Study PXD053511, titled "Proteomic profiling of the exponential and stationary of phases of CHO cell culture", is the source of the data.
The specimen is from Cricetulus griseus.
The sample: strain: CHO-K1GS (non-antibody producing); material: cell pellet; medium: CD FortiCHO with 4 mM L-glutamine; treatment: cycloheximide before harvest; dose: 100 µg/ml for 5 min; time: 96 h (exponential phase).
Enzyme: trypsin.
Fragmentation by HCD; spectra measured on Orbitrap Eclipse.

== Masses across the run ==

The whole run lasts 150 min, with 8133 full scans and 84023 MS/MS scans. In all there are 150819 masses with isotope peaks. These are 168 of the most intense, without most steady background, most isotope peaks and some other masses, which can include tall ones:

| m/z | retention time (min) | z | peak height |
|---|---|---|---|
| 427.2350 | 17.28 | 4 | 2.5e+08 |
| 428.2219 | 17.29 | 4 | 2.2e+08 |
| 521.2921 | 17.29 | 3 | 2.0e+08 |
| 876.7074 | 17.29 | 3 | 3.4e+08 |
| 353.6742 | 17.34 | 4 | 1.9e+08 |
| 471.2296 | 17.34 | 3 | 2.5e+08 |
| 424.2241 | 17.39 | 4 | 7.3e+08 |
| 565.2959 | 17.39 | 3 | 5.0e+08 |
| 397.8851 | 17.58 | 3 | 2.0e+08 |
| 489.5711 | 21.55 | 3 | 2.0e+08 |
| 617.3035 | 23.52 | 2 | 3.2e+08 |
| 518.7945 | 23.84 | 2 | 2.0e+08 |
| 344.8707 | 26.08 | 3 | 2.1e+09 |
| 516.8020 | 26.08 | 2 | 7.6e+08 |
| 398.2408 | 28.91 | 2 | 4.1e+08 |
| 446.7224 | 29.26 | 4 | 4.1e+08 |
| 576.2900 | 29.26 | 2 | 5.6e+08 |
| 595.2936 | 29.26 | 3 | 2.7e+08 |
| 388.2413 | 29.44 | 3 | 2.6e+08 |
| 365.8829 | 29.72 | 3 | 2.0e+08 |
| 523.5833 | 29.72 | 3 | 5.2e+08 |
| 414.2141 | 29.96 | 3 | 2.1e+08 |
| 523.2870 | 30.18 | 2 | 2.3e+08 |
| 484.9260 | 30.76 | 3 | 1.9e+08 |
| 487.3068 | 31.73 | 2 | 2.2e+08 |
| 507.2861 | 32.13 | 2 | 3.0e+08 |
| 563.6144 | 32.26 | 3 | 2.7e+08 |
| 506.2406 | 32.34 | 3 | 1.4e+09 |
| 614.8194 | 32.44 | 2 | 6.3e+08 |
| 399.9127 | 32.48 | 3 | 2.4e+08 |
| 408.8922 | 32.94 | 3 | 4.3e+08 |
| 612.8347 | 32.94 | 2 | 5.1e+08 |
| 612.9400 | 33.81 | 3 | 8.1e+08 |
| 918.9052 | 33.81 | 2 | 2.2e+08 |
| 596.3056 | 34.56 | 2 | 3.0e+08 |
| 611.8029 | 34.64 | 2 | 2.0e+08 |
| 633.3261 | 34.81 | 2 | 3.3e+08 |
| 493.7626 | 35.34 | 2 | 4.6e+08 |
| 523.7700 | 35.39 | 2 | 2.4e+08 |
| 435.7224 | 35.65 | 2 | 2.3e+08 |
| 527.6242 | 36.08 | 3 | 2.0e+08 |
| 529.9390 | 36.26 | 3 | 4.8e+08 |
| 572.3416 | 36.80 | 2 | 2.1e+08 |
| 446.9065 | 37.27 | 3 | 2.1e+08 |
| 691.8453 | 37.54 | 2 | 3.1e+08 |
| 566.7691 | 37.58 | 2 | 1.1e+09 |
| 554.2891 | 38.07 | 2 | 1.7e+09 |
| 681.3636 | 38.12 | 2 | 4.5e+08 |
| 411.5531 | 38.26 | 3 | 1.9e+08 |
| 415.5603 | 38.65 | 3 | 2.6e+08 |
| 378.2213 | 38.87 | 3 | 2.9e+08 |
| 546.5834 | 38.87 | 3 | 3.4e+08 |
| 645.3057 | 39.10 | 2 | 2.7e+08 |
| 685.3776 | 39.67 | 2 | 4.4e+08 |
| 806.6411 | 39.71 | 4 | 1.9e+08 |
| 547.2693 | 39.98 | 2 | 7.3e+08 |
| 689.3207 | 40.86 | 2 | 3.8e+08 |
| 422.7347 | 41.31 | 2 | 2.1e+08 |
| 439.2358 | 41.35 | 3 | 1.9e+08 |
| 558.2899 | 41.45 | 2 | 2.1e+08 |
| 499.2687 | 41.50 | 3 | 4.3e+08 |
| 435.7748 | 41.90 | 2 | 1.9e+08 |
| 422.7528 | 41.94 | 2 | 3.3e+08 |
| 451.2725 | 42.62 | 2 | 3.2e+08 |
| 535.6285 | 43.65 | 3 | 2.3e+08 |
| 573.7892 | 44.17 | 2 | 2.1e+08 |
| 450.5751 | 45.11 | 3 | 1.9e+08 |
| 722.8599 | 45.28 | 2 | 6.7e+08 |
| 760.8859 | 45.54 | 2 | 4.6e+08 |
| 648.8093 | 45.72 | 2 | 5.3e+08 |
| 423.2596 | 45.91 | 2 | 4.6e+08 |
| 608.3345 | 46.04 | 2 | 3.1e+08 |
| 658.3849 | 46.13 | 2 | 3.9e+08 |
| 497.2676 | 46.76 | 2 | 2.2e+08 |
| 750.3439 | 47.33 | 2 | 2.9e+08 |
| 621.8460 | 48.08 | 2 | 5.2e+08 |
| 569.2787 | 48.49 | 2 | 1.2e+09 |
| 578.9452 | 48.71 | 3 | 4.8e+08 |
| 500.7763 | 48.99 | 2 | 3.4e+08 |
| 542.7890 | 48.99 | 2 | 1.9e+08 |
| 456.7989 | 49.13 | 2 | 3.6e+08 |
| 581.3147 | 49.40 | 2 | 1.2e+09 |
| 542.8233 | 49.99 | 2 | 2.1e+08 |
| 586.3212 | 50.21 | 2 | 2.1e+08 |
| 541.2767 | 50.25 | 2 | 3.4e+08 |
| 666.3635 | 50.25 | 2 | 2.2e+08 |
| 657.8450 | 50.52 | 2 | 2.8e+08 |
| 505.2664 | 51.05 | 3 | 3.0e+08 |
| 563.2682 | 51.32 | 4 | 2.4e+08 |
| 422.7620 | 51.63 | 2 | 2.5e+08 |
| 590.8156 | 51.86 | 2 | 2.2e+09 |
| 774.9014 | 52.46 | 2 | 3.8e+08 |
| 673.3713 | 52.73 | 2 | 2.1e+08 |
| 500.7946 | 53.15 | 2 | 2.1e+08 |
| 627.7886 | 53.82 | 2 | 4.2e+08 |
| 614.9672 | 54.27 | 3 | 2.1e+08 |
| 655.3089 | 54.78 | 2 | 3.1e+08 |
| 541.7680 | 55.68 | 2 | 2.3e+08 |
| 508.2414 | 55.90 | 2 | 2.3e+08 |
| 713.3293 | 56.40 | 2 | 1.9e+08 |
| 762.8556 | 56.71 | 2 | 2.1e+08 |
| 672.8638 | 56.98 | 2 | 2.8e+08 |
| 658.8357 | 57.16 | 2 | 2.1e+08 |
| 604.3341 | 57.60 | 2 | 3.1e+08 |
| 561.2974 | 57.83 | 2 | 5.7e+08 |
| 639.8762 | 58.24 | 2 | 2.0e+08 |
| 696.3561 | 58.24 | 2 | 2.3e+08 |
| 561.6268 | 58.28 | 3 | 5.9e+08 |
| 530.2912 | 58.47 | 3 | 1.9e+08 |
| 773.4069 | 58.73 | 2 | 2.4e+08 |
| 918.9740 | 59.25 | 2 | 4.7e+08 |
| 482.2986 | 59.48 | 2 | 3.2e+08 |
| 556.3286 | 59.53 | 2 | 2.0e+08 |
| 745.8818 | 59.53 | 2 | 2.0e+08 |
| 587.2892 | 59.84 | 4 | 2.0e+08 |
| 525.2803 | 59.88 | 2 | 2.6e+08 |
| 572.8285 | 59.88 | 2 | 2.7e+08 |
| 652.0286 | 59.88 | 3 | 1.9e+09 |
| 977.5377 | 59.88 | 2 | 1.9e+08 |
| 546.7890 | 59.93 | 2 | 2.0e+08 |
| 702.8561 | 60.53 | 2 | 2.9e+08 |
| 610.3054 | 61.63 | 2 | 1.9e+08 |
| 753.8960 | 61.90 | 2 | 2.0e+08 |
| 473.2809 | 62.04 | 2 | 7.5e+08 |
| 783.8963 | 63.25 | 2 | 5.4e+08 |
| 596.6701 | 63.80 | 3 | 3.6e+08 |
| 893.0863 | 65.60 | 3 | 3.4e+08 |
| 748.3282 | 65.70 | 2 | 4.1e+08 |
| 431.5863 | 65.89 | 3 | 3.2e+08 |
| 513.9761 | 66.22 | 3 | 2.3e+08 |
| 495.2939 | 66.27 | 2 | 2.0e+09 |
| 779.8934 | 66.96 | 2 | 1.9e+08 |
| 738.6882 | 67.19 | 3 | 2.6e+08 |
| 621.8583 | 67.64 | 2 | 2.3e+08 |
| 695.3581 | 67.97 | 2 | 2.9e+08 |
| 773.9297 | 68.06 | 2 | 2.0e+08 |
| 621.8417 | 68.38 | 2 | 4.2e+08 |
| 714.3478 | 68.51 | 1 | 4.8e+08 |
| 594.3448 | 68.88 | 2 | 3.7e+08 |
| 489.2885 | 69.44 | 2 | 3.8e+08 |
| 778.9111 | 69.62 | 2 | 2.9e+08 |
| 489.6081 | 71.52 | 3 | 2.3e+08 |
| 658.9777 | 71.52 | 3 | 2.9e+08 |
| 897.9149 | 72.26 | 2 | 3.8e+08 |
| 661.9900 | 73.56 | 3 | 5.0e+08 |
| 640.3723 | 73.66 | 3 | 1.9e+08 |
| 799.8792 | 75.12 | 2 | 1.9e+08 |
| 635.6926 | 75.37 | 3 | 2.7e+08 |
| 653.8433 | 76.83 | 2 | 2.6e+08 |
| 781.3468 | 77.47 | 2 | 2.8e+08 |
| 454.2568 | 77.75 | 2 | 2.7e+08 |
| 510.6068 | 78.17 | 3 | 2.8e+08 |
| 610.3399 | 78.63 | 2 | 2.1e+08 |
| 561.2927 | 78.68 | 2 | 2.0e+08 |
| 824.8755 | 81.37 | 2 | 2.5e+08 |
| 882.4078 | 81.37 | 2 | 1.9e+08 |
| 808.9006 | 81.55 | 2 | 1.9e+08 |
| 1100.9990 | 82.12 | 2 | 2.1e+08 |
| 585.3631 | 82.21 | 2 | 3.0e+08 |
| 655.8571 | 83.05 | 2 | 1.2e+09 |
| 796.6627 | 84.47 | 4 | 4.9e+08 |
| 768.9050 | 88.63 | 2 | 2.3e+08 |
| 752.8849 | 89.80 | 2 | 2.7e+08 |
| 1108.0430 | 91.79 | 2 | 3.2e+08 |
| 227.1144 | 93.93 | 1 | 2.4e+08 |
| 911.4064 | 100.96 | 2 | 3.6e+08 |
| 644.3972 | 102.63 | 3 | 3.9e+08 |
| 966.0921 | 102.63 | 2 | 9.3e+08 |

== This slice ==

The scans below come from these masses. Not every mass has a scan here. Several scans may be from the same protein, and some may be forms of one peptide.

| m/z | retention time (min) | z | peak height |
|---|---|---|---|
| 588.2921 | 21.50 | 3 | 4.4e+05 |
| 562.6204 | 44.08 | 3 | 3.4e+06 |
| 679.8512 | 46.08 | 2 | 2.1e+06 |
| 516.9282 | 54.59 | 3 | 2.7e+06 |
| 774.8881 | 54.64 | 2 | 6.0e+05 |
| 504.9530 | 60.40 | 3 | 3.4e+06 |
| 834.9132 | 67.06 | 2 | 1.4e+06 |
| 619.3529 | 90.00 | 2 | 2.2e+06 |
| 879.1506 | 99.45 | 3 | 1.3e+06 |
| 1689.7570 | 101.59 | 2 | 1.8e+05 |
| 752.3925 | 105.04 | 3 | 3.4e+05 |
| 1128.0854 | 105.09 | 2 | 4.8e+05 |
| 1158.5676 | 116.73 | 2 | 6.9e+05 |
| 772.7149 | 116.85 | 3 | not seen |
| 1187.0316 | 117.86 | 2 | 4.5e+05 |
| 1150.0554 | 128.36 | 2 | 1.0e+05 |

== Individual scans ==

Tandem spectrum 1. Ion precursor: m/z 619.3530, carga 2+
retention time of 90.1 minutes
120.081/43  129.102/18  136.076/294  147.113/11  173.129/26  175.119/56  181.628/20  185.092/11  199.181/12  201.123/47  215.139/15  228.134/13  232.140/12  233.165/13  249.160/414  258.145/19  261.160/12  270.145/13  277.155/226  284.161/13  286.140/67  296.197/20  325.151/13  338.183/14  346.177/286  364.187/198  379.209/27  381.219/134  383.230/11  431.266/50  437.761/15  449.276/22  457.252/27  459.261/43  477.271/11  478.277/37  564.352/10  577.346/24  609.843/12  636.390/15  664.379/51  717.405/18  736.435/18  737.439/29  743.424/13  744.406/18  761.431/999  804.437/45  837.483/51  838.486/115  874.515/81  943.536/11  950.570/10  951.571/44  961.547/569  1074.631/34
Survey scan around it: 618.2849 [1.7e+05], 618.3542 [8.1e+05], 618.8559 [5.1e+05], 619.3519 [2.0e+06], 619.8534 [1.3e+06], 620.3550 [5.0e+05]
Peak annotations:
* 120.081 = Imm-F
* 136.076 = Imm-Y
* 173.129 = int(LS-CO)
* 175.119 = y1+
* 185.092 = int(PS)
* 201.123 = int(LS)
* 232.140 = y2+
* 249.160 = a2+
* 277.155 = b2+
* 284.161 = int(PSV)
* 346.177 = b3-H2O+
* 364.187 = b3+
* 379.209 = y3+
* 381.219 = y7++
* 383.230 = int(PSVV)
* 437.761 = y8++
* 449.276 = a4+
* 459.261 = b4-H2O+
* 477.271 = b4+
* 478.277 = y4+
* 577.346 = y5+
* 664.379 = y6+
* 743.424 = y7-H2O+
* 744.406 = y7-NH3+
* 761.431 = y7+
* 874.515 = y8+
* 943.536 = y9-H2O+
* 961.547 = y9+
* 1074.631 = y10+
Interpretation: YLSLPSVVFGR (confidence 99%)
Probably mixed in: DGLITTALLYR [z=2] - b3+ 286.140, y2+ 338.183, y4+ 564.352, y6+ 736.435, y7+ 837.483, y8+ 950.570

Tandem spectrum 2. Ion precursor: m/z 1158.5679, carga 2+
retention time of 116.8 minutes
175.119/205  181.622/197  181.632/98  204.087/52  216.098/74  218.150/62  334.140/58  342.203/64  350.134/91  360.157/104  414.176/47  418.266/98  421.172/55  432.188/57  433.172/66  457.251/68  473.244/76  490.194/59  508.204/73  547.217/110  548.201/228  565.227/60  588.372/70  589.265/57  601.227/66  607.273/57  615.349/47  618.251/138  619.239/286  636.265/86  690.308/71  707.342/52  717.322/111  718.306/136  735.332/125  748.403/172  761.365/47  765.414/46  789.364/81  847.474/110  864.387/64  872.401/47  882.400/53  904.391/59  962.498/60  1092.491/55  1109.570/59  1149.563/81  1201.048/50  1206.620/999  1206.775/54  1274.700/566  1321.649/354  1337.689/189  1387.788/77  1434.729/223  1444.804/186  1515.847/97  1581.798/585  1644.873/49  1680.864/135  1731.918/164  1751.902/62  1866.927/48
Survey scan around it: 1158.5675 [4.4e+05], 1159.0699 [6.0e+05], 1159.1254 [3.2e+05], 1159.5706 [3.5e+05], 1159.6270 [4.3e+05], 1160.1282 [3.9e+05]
Peak annotations:
* 216.098 = b2+
* 218.150 = y2+
* 334.140 = int(FDA)
* 350.134 = int(SFD)
* 360.157 = int(DPF)
* 418.266 = y4+
* 421.172 = int(SFDA)
* 432.188 = b4-H2O+
* 433.172 = b4-NH3+
* 547.217 = b5-H2O+
* 548.201 = b5-NH3+
* 565.227 = b5+
* 588.372 = y6+
* 618.251 = b6-H2O+
* 619.239 = b6-NH3+
* 636.265 = b6+
* 717.322 = b7-H2O+
* 718.306 = b7-NH3+
* 735.332 = b7+
* 748.403 = y7+
* 847.474 = y8+
* 864.387 = b8-H2O+
* 882.400 = b8+
* 962.498 = y9+
* 1092.491 = b10-H2O+
* 1109.570 = y10+
* 1149.563 = precursor-H2O++
* 1206.620 = y11+
* 1321.649 = y12+
* 1434.729 = y13+
* 1581.798 = y14+
* 1680.864 = y15+
* 1751.902 = y16+
* 1866.927 = y17+
Interpretation: QSSFDAVFLDPFDVC(cam)GLTVAK (confidence 99%)
Probably mixed in: LIDMLSEAGLPVIEATSFVSPK [z=2] - b3+ 342.203, b4+ 473.244, y7+ 765.414, y12+ 1274.700, y13+ 1387.788, y14+ 1444.804, y15+ 1515.847, y17+ 1731.918

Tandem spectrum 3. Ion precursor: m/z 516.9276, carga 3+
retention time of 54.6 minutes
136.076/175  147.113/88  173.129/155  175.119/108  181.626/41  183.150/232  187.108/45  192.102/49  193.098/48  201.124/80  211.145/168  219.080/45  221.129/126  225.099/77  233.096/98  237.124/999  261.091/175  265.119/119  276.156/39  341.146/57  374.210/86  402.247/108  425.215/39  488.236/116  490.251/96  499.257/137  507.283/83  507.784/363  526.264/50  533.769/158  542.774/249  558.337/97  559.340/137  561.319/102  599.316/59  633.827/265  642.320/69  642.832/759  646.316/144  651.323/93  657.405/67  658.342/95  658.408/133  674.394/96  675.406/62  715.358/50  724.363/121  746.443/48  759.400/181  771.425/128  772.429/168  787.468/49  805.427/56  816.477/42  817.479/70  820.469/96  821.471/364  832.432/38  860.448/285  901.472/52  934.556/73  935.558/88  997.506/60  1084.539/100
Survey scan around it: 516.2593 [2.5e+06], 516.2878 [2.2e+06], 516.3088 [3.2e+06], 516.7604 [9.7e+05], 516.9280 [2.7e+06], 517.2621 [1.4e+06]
Peak annotations:
* 136.076 = Imm-Y
* 173.129 = int(SI-CO)
* 175.119 = y1+
* 201.124 = int(SI)
* 225.099 = int(SH)
* 237.124 = a2+
* 265.119 = b2+
* 402.247 = y3+
* 425.215 = int(SISH)
* 490.251 = y8-H2O++
* 499.257 = y8++
* 533.769 = y9-H2O++
* 542.774 = y9++
* 599.316 = y10++
* 633.827 = y11-H2O++
* 642.832 = y11++
* 646.316 = y5+
* 715.358 = y12-H2O++
* 724.363 = y12++
* 759.400 = y6+
* 860.448 = y7+
* 997.506 = y8+
* 1084.539 = y9+
Interpretation: TYSISHTLEDLNR (confidence 99%)

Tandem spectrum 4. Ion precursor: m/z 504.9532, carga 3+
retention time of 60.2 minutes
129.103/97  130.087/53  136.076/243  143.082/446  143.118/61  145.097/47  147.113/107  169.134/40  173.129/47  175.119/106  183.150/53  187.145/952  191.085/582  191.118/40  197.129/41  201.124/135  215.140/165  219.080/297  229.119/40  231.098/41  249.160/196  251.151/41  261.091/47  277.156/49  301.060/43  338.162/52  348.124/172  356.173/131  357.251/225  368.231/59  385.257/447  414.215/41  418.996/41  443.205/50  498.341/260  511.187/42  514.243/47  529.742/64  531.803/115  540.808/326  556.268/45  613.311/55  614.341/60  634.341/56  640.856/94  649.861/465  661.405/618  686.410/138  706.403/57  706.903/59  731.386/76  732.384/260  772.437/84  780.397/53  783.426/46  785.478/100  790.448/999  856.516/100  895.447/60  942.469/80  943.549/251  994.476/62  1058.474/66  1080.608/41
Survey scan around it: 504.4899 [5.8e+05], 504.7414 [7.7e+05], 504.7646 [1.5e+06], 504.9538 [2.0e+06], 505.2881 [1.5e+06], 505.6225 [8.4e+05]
Peak annotations:
* 129.103 = y1-H2O+
* 130.087 = y1-NH3+
* 147.113 = y1+
* 187.145 = a2+
* 197.129 = b2-H2O+
* 215.140 = b2+
* 356.173 = int(AFH)
* 357.251 = y3+
* 443.205 = int(AFHS)
* 531.803 = y10-H2O++
* 540.808 = y10++
* 614.341 = y11++
* 640.856 = y12-H2O++
* 649.861 = y12++
* 686.410 = y6+
* 706.403 = y13++
* 706.903 = y13++ isotope
* 785.478 = y7+
* 856.516 = y8+
* 943.549 = y9+
* 1080.608 = y10+
Interpretation: TIAFHSAVSLEPIK (confidence 99%)
Probably mixed in: SMEYLPLR [z=2] - y1+ 175.119, b2+ 219.080, b3+ 348.124, y3+ 385.257, y4+ 498.341, b4+ 511.187, y5+ 661.405, y6+ 790.448

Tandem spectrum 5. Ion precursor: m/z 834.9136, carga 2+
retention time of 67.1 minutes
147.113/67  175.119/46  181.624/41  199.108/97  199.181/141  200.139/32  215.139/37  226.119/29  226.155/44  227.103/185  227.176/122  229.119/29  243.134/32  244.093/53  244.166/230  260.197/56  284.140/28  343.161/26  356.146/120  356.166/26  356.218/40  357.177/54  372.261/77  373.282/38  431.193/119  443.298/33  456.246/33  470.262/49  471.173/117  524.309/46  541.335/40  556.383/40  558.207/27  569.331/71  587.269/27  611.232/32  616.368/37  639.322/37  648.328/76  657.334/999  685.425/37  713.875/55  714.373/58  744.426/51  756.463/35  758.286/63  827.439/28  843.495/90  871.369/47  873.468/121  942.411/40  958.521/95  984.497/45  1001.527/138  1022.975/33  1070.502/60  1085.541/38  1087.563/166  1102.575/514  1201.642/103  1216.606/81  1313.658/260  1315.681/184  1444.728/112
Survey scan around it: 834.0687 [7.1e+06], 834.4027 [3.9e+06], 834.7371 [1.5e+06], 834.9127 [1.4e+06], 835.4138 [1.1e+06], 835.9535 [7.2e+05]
Peak annotations:
* 147.113 = y1+
* 199.108 = int(PE-CO)
* 200.139 = int(AK)
* 215.139 = int(EL-CO)
* 226.155 = y2-H2O+
* 227.103 = int(PE)
* 243.134 = int(EL)
* 244.166 = y2+
* 356.146 = int(PEE)
* 356.166 = b3+
* 372.261 = y3+
* 443.298 = y4+
* 471.173 = int(PEED)
* 556.383 = y5+
* 558.207 = int(PEEDS)
* 648.328 = y12-H2O++
* 657.334 = y12++
* 685.425 = y6+
* 713.875 = y13++
* 714.373 = y13++ isotope
* 756.463 = y7+
* 843.495 = y8+
* 958.521 = y9+
* 1087.563 = y10+
* 1216.606 = y11+
* 1313.658 = y12+
Interpretation: C(pyrocam)VLPEEDSAELAKPK (confidence 75%)

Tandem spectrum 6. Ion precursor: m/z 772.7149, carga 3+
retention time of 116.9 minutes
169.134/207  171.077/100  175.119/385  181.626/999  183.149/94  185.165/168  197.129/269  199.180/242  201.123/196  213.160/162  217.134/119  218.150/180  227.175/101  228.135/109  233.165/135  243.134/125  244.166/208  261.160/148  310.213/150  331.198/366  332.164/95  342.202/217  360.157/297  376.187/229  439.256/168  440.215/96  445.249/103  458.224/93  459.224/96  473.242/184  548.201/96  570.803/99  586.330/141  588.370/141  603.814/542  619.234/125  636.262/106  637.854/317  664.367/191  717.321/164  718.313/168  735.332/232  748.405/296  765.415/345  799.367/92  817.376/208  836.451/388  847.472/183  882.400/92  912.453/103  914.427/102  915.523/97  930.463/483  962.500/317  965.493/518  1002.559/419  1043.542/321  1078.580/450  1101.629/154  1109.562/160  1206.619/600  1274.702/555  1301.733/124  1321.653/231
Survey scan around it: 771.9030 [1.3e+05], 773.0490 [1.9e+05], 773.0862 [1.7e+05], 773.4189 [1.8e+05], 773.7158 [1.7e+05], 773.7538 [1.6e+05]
The same neutral mass as scan 2, in a different charge state and at about the same time. Shared peaks include that scan's y2+, y6+, y7+, y8+, y9+, y10+, y11+ and y12+.
Peak annotations:
* 201.123 = y2-NH3+
* 218.150 = y2+
* 360.157 = int(DPF)
* 376.187 = int(FLD)
* 459.224 = int(PFDV)
* 473.242 = y9-NH3++
* 548.201 = b5-NH3+
* 588.370 = y6+
* 603.814 = y11++
* 619.234 = b6-NH3+
* 636.262 = b6+
* 717.321 = b7-H2O+
* 735.332 = b7+
* 748.405 = y7+
* 847.472 = y8+
* 882.400 = b8+
* 962.500 = y9+
* 1109.562 = y10+
* 1206.619 = y11+
* 1321.653 = y12+
Interpretation: QSSFDAVFLDPFDVC(cam)GLTVAK (confidence 99%)
Probably mixed in: LIDMLSEAGLPVIEATSFVSPK [z=3] - b2+ 227.175, y2+ 244.166, y3+ 331.198, b3+ 342.202, b5+ 586.330, y6+ 664.367, y7+ 765.415, y8+ 836.451, b9+ 930.463, y9+ 965.493, b10+ 1043.542, y10+ 1078.580, y12+ 1274.702

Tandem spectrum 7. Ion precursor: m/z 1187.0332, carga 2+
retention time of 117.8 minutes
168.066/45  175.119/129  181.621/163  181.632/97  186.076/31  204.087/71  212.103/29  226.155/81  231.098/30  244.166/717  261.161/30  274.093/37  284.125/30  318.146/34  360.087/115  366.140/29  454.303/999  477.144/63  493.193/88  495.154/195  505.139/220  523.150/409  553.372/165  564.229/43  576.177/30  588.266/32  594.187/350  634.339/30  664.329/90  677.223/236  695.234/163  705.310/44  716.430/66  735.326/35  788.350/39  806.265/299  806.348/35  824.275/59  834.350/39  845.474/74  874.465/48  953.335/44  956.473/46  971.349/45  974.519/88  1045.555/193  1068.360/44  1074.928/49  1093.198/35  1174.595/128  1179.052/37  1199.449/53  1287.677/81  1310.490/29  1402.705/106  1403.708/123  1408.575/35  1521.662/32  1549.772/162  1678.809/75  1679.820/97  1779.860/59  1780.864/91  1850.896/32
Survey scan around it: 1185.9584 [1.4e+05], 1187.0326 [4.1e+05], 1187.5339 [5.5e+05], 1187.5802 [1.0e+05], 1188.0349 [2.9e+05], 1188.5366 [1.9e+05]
Peak annotations: nothing assigned
Interpretation: not identified

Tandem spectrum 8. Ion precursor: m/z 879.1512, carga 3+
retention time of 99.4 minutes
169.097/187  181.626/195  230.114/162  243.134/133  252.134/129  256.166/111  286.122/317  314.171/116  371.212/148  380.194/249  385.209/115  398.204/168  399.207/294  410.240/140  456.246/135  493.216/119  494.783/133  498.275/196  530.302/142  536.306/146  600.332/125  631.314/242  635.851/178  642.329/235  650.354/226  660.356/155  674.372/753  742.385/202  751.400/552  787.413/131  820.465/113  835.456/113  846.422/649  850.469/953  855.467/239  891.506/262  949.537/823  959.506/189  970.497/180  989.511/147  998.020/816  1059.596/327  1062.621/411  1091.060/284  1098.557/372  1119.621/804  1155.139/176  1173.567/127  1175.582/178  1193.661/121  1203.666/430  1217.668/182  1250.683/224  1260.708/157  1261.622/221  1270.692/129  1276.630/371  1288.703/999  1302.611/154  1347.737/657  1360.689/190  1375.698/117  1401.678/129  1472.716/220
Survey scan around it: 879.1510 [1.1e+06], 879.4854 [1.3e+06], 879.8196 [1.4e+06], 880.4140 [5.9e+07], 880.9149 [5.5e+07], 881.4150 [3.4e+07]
Peak annotations:
* 169.097 = int(PA)
* 230.114 = b3+
* 243.134 = int(LE)
* 286.122 = int(PGM)
* 380.194 = b5-H2O+
* 398.204 = b5+
* 399.207 = int(PGML)
* 498.275 = int(PGMLV)
* 536.306 = y4+
* 600.332 = b13-H2O++
* 635.851 = b14-H2O++
* 650.354 = y5+
* 674.372 = y12++
* 751.400 = y6+
* 787.413 = b17++
* 850.469 = y7+
* 855.467 = y25+++
* 949.537 = y8+
* 1062.621 = y9+
* 1119.621 = y21++
* 1155.139 = y22++
* 1193.661 = y10+
* 1203.666 = y23++
* 1217.668 = b13+
* 1250.683 = y11+
* 1260.708 = a14+
* 1270.692 = b14-H2O+
* 1288.703 = b14+
* 1347.737 = y12+
Interpretation: AGTPAPLARPDVAAPGMLVVTNFLEK (confidence 99%)
Probably mixed in: AALEAWPALQIAVENGFGGVHTQEK [z=3] - b3+ 256.166, b4+ 385.209, b5+ 456.246, b6+ 642.329, y11+ 1173.567, y12+ 1302.611, y13+ 1401.678, y14+ 1472.716

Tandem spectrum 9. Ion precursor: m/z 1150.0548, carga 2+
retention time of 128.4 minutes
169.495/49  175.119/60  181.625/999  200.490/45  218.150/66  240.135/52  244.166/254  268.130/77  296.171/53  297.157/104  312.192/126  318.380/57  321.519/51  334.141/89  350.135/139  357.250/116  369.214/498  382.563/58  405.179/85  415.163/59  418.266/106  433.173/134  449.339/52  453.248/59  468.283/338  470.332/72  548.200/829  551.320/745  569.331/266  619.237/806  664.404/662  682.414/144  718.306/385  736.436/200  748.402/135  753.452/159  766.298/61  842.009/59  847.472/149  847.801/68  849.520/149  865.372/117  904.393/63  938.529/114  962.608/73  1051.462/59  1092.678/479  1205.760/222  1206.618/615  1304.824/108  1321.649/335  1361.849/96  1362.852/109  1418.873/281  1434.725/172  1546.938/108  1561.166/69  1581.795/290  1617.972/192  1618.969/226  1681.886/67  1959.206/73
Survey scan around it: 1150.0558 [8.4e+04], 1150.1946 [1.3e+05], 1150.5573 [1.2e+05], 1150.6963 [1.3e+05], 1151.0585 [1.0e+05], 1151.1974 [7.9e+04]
Relative to scan 2, this peptide measures about 17.03 Da lighter. Shared peaks include that scan's y2+, y4+, y7+, y8+, y11+, y12+, y13+ and y14+. Shifted by that mass: that scan's b5+ to 548.200, b6+ to 619.237, b7+ to 718.306, b8+ to 865.372.
Peak annotations:
* 218.150 = y2+
* 334.141 = int(FDA)
* 350.135 = int(SFD)
* 405.179 = a4+
* 415.163 = b4-H2O+
* 418.266 = y4+
* 433.173 = b4+
* 548.200 = b5+
* 619.237 = b6+
* 718.306 = b7+
* 748.402 = y7+
* 847.472 = y8+
* 865.372 = b8+
* 1206.618 = y11+
* 1321.649 = y12+
* 1434.725 = y13+
* 1581.795 = y14+
Interpretation: (pyro)-QSSFDAVFLDPFDVC(cam)GLTVAK (confidence 99%)

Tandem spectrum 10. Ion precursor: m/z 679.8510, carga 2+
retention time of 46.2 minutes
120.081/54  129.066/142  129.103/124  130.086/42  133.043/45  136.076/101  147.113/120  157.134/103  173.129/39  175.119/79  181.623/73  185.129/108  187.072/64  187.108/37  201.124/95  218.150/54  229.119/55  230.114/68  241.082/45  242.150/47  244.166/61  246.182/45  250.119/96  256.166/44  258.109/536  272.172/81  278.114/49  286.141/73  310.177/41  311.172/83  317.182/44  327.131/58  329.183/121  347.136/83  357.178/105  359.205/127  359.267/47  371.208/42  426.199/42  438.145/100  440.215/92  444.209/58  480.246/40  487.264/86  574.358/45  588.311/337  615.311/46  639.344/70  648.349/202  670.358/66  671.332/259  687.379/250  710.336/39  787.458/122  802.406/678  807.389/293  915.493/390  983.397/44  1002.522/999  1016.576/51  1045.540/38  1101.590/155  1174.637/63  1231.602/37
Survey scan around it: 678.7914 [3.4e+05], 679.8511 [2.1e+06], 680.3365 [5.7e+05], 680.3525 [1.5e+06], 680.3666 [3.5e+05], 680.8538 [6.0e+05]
Peak annotations:
* 129.066 = b2+
* 173.129 = int(SL-CO)
* 175.119 = y1+
* 187.072 = int(GE)
* 187.108 = int(VS)
* 201.124 = int(SL)
* 229.119 = int(EV)
* 230.114 = a3+
* 258.109 = b3+
* 272.172 = y2+
* 286.141 = int(GEV)
* 329.183 = a4+
* 357.178 = b4+
* 359.205 = y3+
* 426.199 = b5-H2O+
* 444.209 = b5+
* 487.264 = y4+
* 588.311 = y5+
* 670.358 = y6-NH3+
* 671.332 = precursor-NH3++
* 687.379 = y6+
* 802.406 = y7+
* 915.493 = y8+
* 1002.522 = y9+
* 1101.590 = y10+
Interpretation: AGEVSLDVTQSPR (confidence 99%)
Probably mixed in: QGEEEDAEIIVK [z=2] - y1+ 147.113, y2+ 246.182, y3+ 359.267, y7+ 787.458, y9+ 1045.540, y11+ 1231.602

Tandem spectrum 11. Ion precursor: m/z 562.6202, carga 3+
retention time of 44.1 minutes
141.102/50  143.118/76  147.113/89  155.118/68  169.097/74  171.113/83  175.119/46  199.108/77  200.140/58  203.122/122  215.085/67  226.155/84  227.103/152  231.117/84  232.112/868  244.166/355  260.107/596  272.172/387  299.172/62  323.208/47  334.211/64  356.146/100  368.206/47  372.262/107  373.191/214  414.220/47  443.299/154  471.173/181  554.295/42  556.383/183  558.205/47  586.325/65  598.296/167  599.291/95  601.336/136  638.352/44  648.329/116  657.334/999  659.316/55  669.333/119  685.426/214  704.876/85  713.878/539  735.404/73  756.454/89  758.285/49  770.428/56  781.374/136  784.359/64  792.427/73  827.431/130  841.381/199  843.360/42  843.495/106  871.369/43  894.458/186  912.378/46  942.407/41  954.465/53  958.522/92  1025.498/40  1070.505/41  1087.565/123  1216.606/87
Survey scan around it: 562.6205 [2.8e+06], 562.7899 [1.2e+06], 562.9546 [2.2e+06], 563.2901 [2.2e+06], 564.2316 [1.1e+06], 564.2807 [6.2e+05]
Peak annotations:
* 147.113 = y1+
* 199.108 = int(PE-CO)
* 200.140 = int(AK)
* 226.155 = y2-H2O+
* 227.103 = int(PE)
* 232.112 = a2+
* 244.166 = y2+
* 260.107 = b2+
* 334.211 = y6-H2O++
* 356.146 = int(PEE)
* 372.262 = y3+
* 373.191 = b3+
* 443.299 = y4+
* 471.173 = int(PEED)
* 556.383 = y5+
* 558.205 = int(PEEDS)
* 599.291 = b5+
* 648.329 = y12-H2O++
* 657.334 = y12++
* 685.426 = y6+
* 704.876 = y13-H2O++
* 713.878 = y13++
* 843.360 = b7+
* 843.495 = y8+
* 912.378 = b8-H2O+
* 958.522 = y9+
* 1087.565 = y10+
* 1216.606 = y11+
Interpretation: C(cam)VLPEEDSAELAKPK (confidence 99%)

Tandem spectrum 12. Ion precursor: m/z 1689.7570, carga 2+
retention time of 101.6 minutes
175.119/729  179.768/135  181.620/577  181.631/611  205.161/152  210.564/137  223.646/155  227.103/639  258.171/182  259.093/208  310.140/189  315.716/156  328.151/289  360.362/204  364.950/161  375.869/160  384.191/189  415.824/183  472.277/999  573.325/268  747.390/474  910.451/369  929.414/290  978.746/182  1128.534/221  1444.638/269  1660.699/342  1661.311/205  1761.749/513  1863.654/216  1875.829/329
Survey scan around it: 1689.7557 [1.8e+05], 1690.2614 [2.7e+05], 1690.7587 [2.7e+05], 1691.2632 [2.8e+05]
Peak annotations:
* 310.140 = int(PET-H2O)
* 328.151 = int(PET)
* 472.277 = y4+
* 573.325 = y5+
* 747.390 = y7+
* 910.451 = y8+
* 929.414 = y17-NH3++
* 1128.534 = y10+
* 1444.638 = y13+
* 1660.699 = y15+
* 1761.749 = y16+
Interpretation: IGFPETTEEELEEITSENSDSMYSSTPEVK (confidence 90%)

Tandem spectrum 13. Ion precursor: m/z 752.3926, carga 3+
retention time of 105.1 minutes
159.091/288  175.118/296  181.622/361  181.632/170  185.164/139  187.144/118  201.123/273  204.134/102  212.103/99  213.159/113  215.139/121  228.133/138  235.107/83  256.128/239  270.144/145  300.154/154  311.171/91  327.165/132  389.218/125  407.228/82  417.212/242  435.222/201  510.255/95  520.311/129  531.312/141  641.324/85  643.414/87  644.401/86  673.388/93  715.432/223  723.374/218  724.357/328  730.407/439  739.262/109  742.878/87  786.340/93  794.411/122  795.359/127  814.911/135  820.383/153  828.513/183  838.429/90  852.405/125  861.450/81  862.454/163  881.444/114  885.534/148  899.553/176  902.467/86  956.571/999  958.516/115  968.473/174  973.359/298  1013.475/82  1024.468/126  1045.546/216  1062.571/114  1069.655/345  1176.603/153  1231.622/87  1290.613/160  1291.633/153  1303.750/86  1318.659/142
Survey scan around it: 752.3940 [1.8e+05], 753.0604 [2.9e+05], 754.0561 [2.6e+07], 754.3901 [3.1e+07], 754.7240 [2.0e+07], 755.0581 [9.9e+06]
Peak annotations:
* 159.091 = Imm-W
* 201.123 = a2+
* 300.154 = b3+
* 510.255 = b5-H2O+
* 673.388 = y6+
* 730.407 = y7+
* 814.911 = y15++
* 838.429 = b8+
* 958.516 = y9+
* 1045.546 = y10+
* 1231.622 = y11+
* 1318.659 = y12+
Interpretation: EVAIDVPNVSWSDIGGLENIK (confidence 90%)

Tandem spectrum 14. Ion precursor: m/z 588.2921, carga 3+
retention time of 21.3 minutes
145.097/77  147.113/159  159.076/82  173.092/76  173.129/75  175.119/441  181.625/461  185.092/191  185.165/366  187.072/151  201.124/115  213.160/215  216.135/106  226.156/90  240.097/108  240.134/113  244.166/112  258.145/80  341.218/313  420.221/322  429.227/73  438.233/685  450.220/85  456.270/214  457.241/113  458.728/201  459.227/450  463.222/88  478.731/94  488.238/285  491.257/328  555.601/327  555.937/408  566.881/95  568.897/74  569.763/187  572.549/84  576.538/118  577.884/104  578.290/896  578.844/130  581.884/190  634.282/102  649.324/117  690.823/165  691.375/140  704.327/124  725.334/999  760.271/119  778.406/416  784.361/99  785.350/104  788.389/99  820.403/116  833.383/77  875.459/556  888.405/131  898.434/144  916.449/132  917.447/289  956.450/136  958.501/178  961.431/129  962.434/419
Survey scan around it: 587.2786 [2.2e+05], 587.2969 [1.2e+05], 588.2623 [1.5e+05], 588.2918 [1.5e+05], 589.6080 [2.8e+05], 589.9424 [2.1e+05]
Peak annotations:
* 175.119 = y1+
* 185.092 = b3-NH3++
* 240.134 = b2-NH3+
* 420.221 = y4+
* 429.227 = y9-H2O++
* 438.233 = y9++
* 491.257 = y5+
* 578.290 = y6+
* 691.375 = y7+
* 778.406 = y8+
* 875.459 = y9+
* 888.405 = b9+
Interpretation: QKEGAEGTSPSLSAASSR (confidence 90%)

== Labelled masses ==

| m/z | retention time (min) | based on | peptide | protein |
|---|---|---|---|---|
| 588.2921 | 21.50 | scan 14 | QKEGAEGTSPSLSAASSR | Spata5 |
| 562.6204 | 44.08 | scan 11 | C(cam)VLPEEDSAELAKPK | Strap |
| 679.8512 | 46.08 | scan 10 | AGEVSLDVTQSPR | Spata5 |
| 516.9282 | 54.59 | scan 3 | TYSISHTLEDLNR | UDP-glucuronosyltransferase (G3IET7) |
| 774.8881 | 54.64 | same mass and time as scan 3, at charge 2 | TYSISHTLEDLNR | UDP-glucuronosyltransferase (G3IET7) |
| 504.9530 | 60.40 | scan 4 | TIAFHSAVSLEPIK | Strap |
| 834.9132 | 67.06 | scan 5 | C(pyrocam)VLPEEDSAELAKPK (uncertain) | Strap, if the peptide is right |
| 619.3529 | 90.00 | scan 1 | YLSLPSVVFGR | UDP-glucuronosyltransferase (G3IET7) |
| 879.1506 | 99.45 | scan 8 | AGTPAPLARPDVAAPGMLVVTNFLEK | Spata5 |
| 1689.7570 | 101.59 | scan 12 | IGFPETTEEELEEITSENSDSMYSSTPEVK | Strap |
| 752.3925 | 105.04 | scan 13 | EVAIDVPNVSWSDIGGLENIK | Spata5 |
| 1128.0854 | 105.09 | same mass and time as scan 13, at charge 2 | EVAIDVPNVSWSDIGGLENIK | Spata5 |
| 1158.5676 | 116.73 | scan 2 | QSSFDAVFLDPFDVC(cam)GLTVAK | UDP-glucuronosyltransferase (G3IET7) |
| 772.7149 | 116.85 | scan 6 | QSSFDAVFLDPFDVC(cam)GLTVAK | UDP-glucuronosyltransferase (G3IET7) |
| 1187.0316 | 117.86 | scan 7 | unknown | - |
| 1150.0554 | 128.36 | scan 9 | (pyro)-QSSFDAVFLDPFDVC(cam)GLTVAK | UDP-glucuronosyltransferase (G3IET7) |

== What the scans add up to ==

- Scans 1, 2, 3, 6 and 9: 3 peptides of UDP-glucuronosyltransferase (LOC100755423, G3IET7). These scans cover residues 76-88 and 144-175 of its 535 residues.
- Scans 4, 11 and 12: 3 peptides of Serine-threonine kinase receptor-associated protein (Strap, A0A8C2LHH8). These scans cover residues 205-218 and 305-349 of its 350 residues. Scan 5 may belong here too.
- Scans 8, 10, 13 and 14: 4 peptides of ATPase family gene 2 protein homolog A (Spata5, G3HTL1). These scans cover residues 10-53, 263-275 and 616-636 of its 893 residues.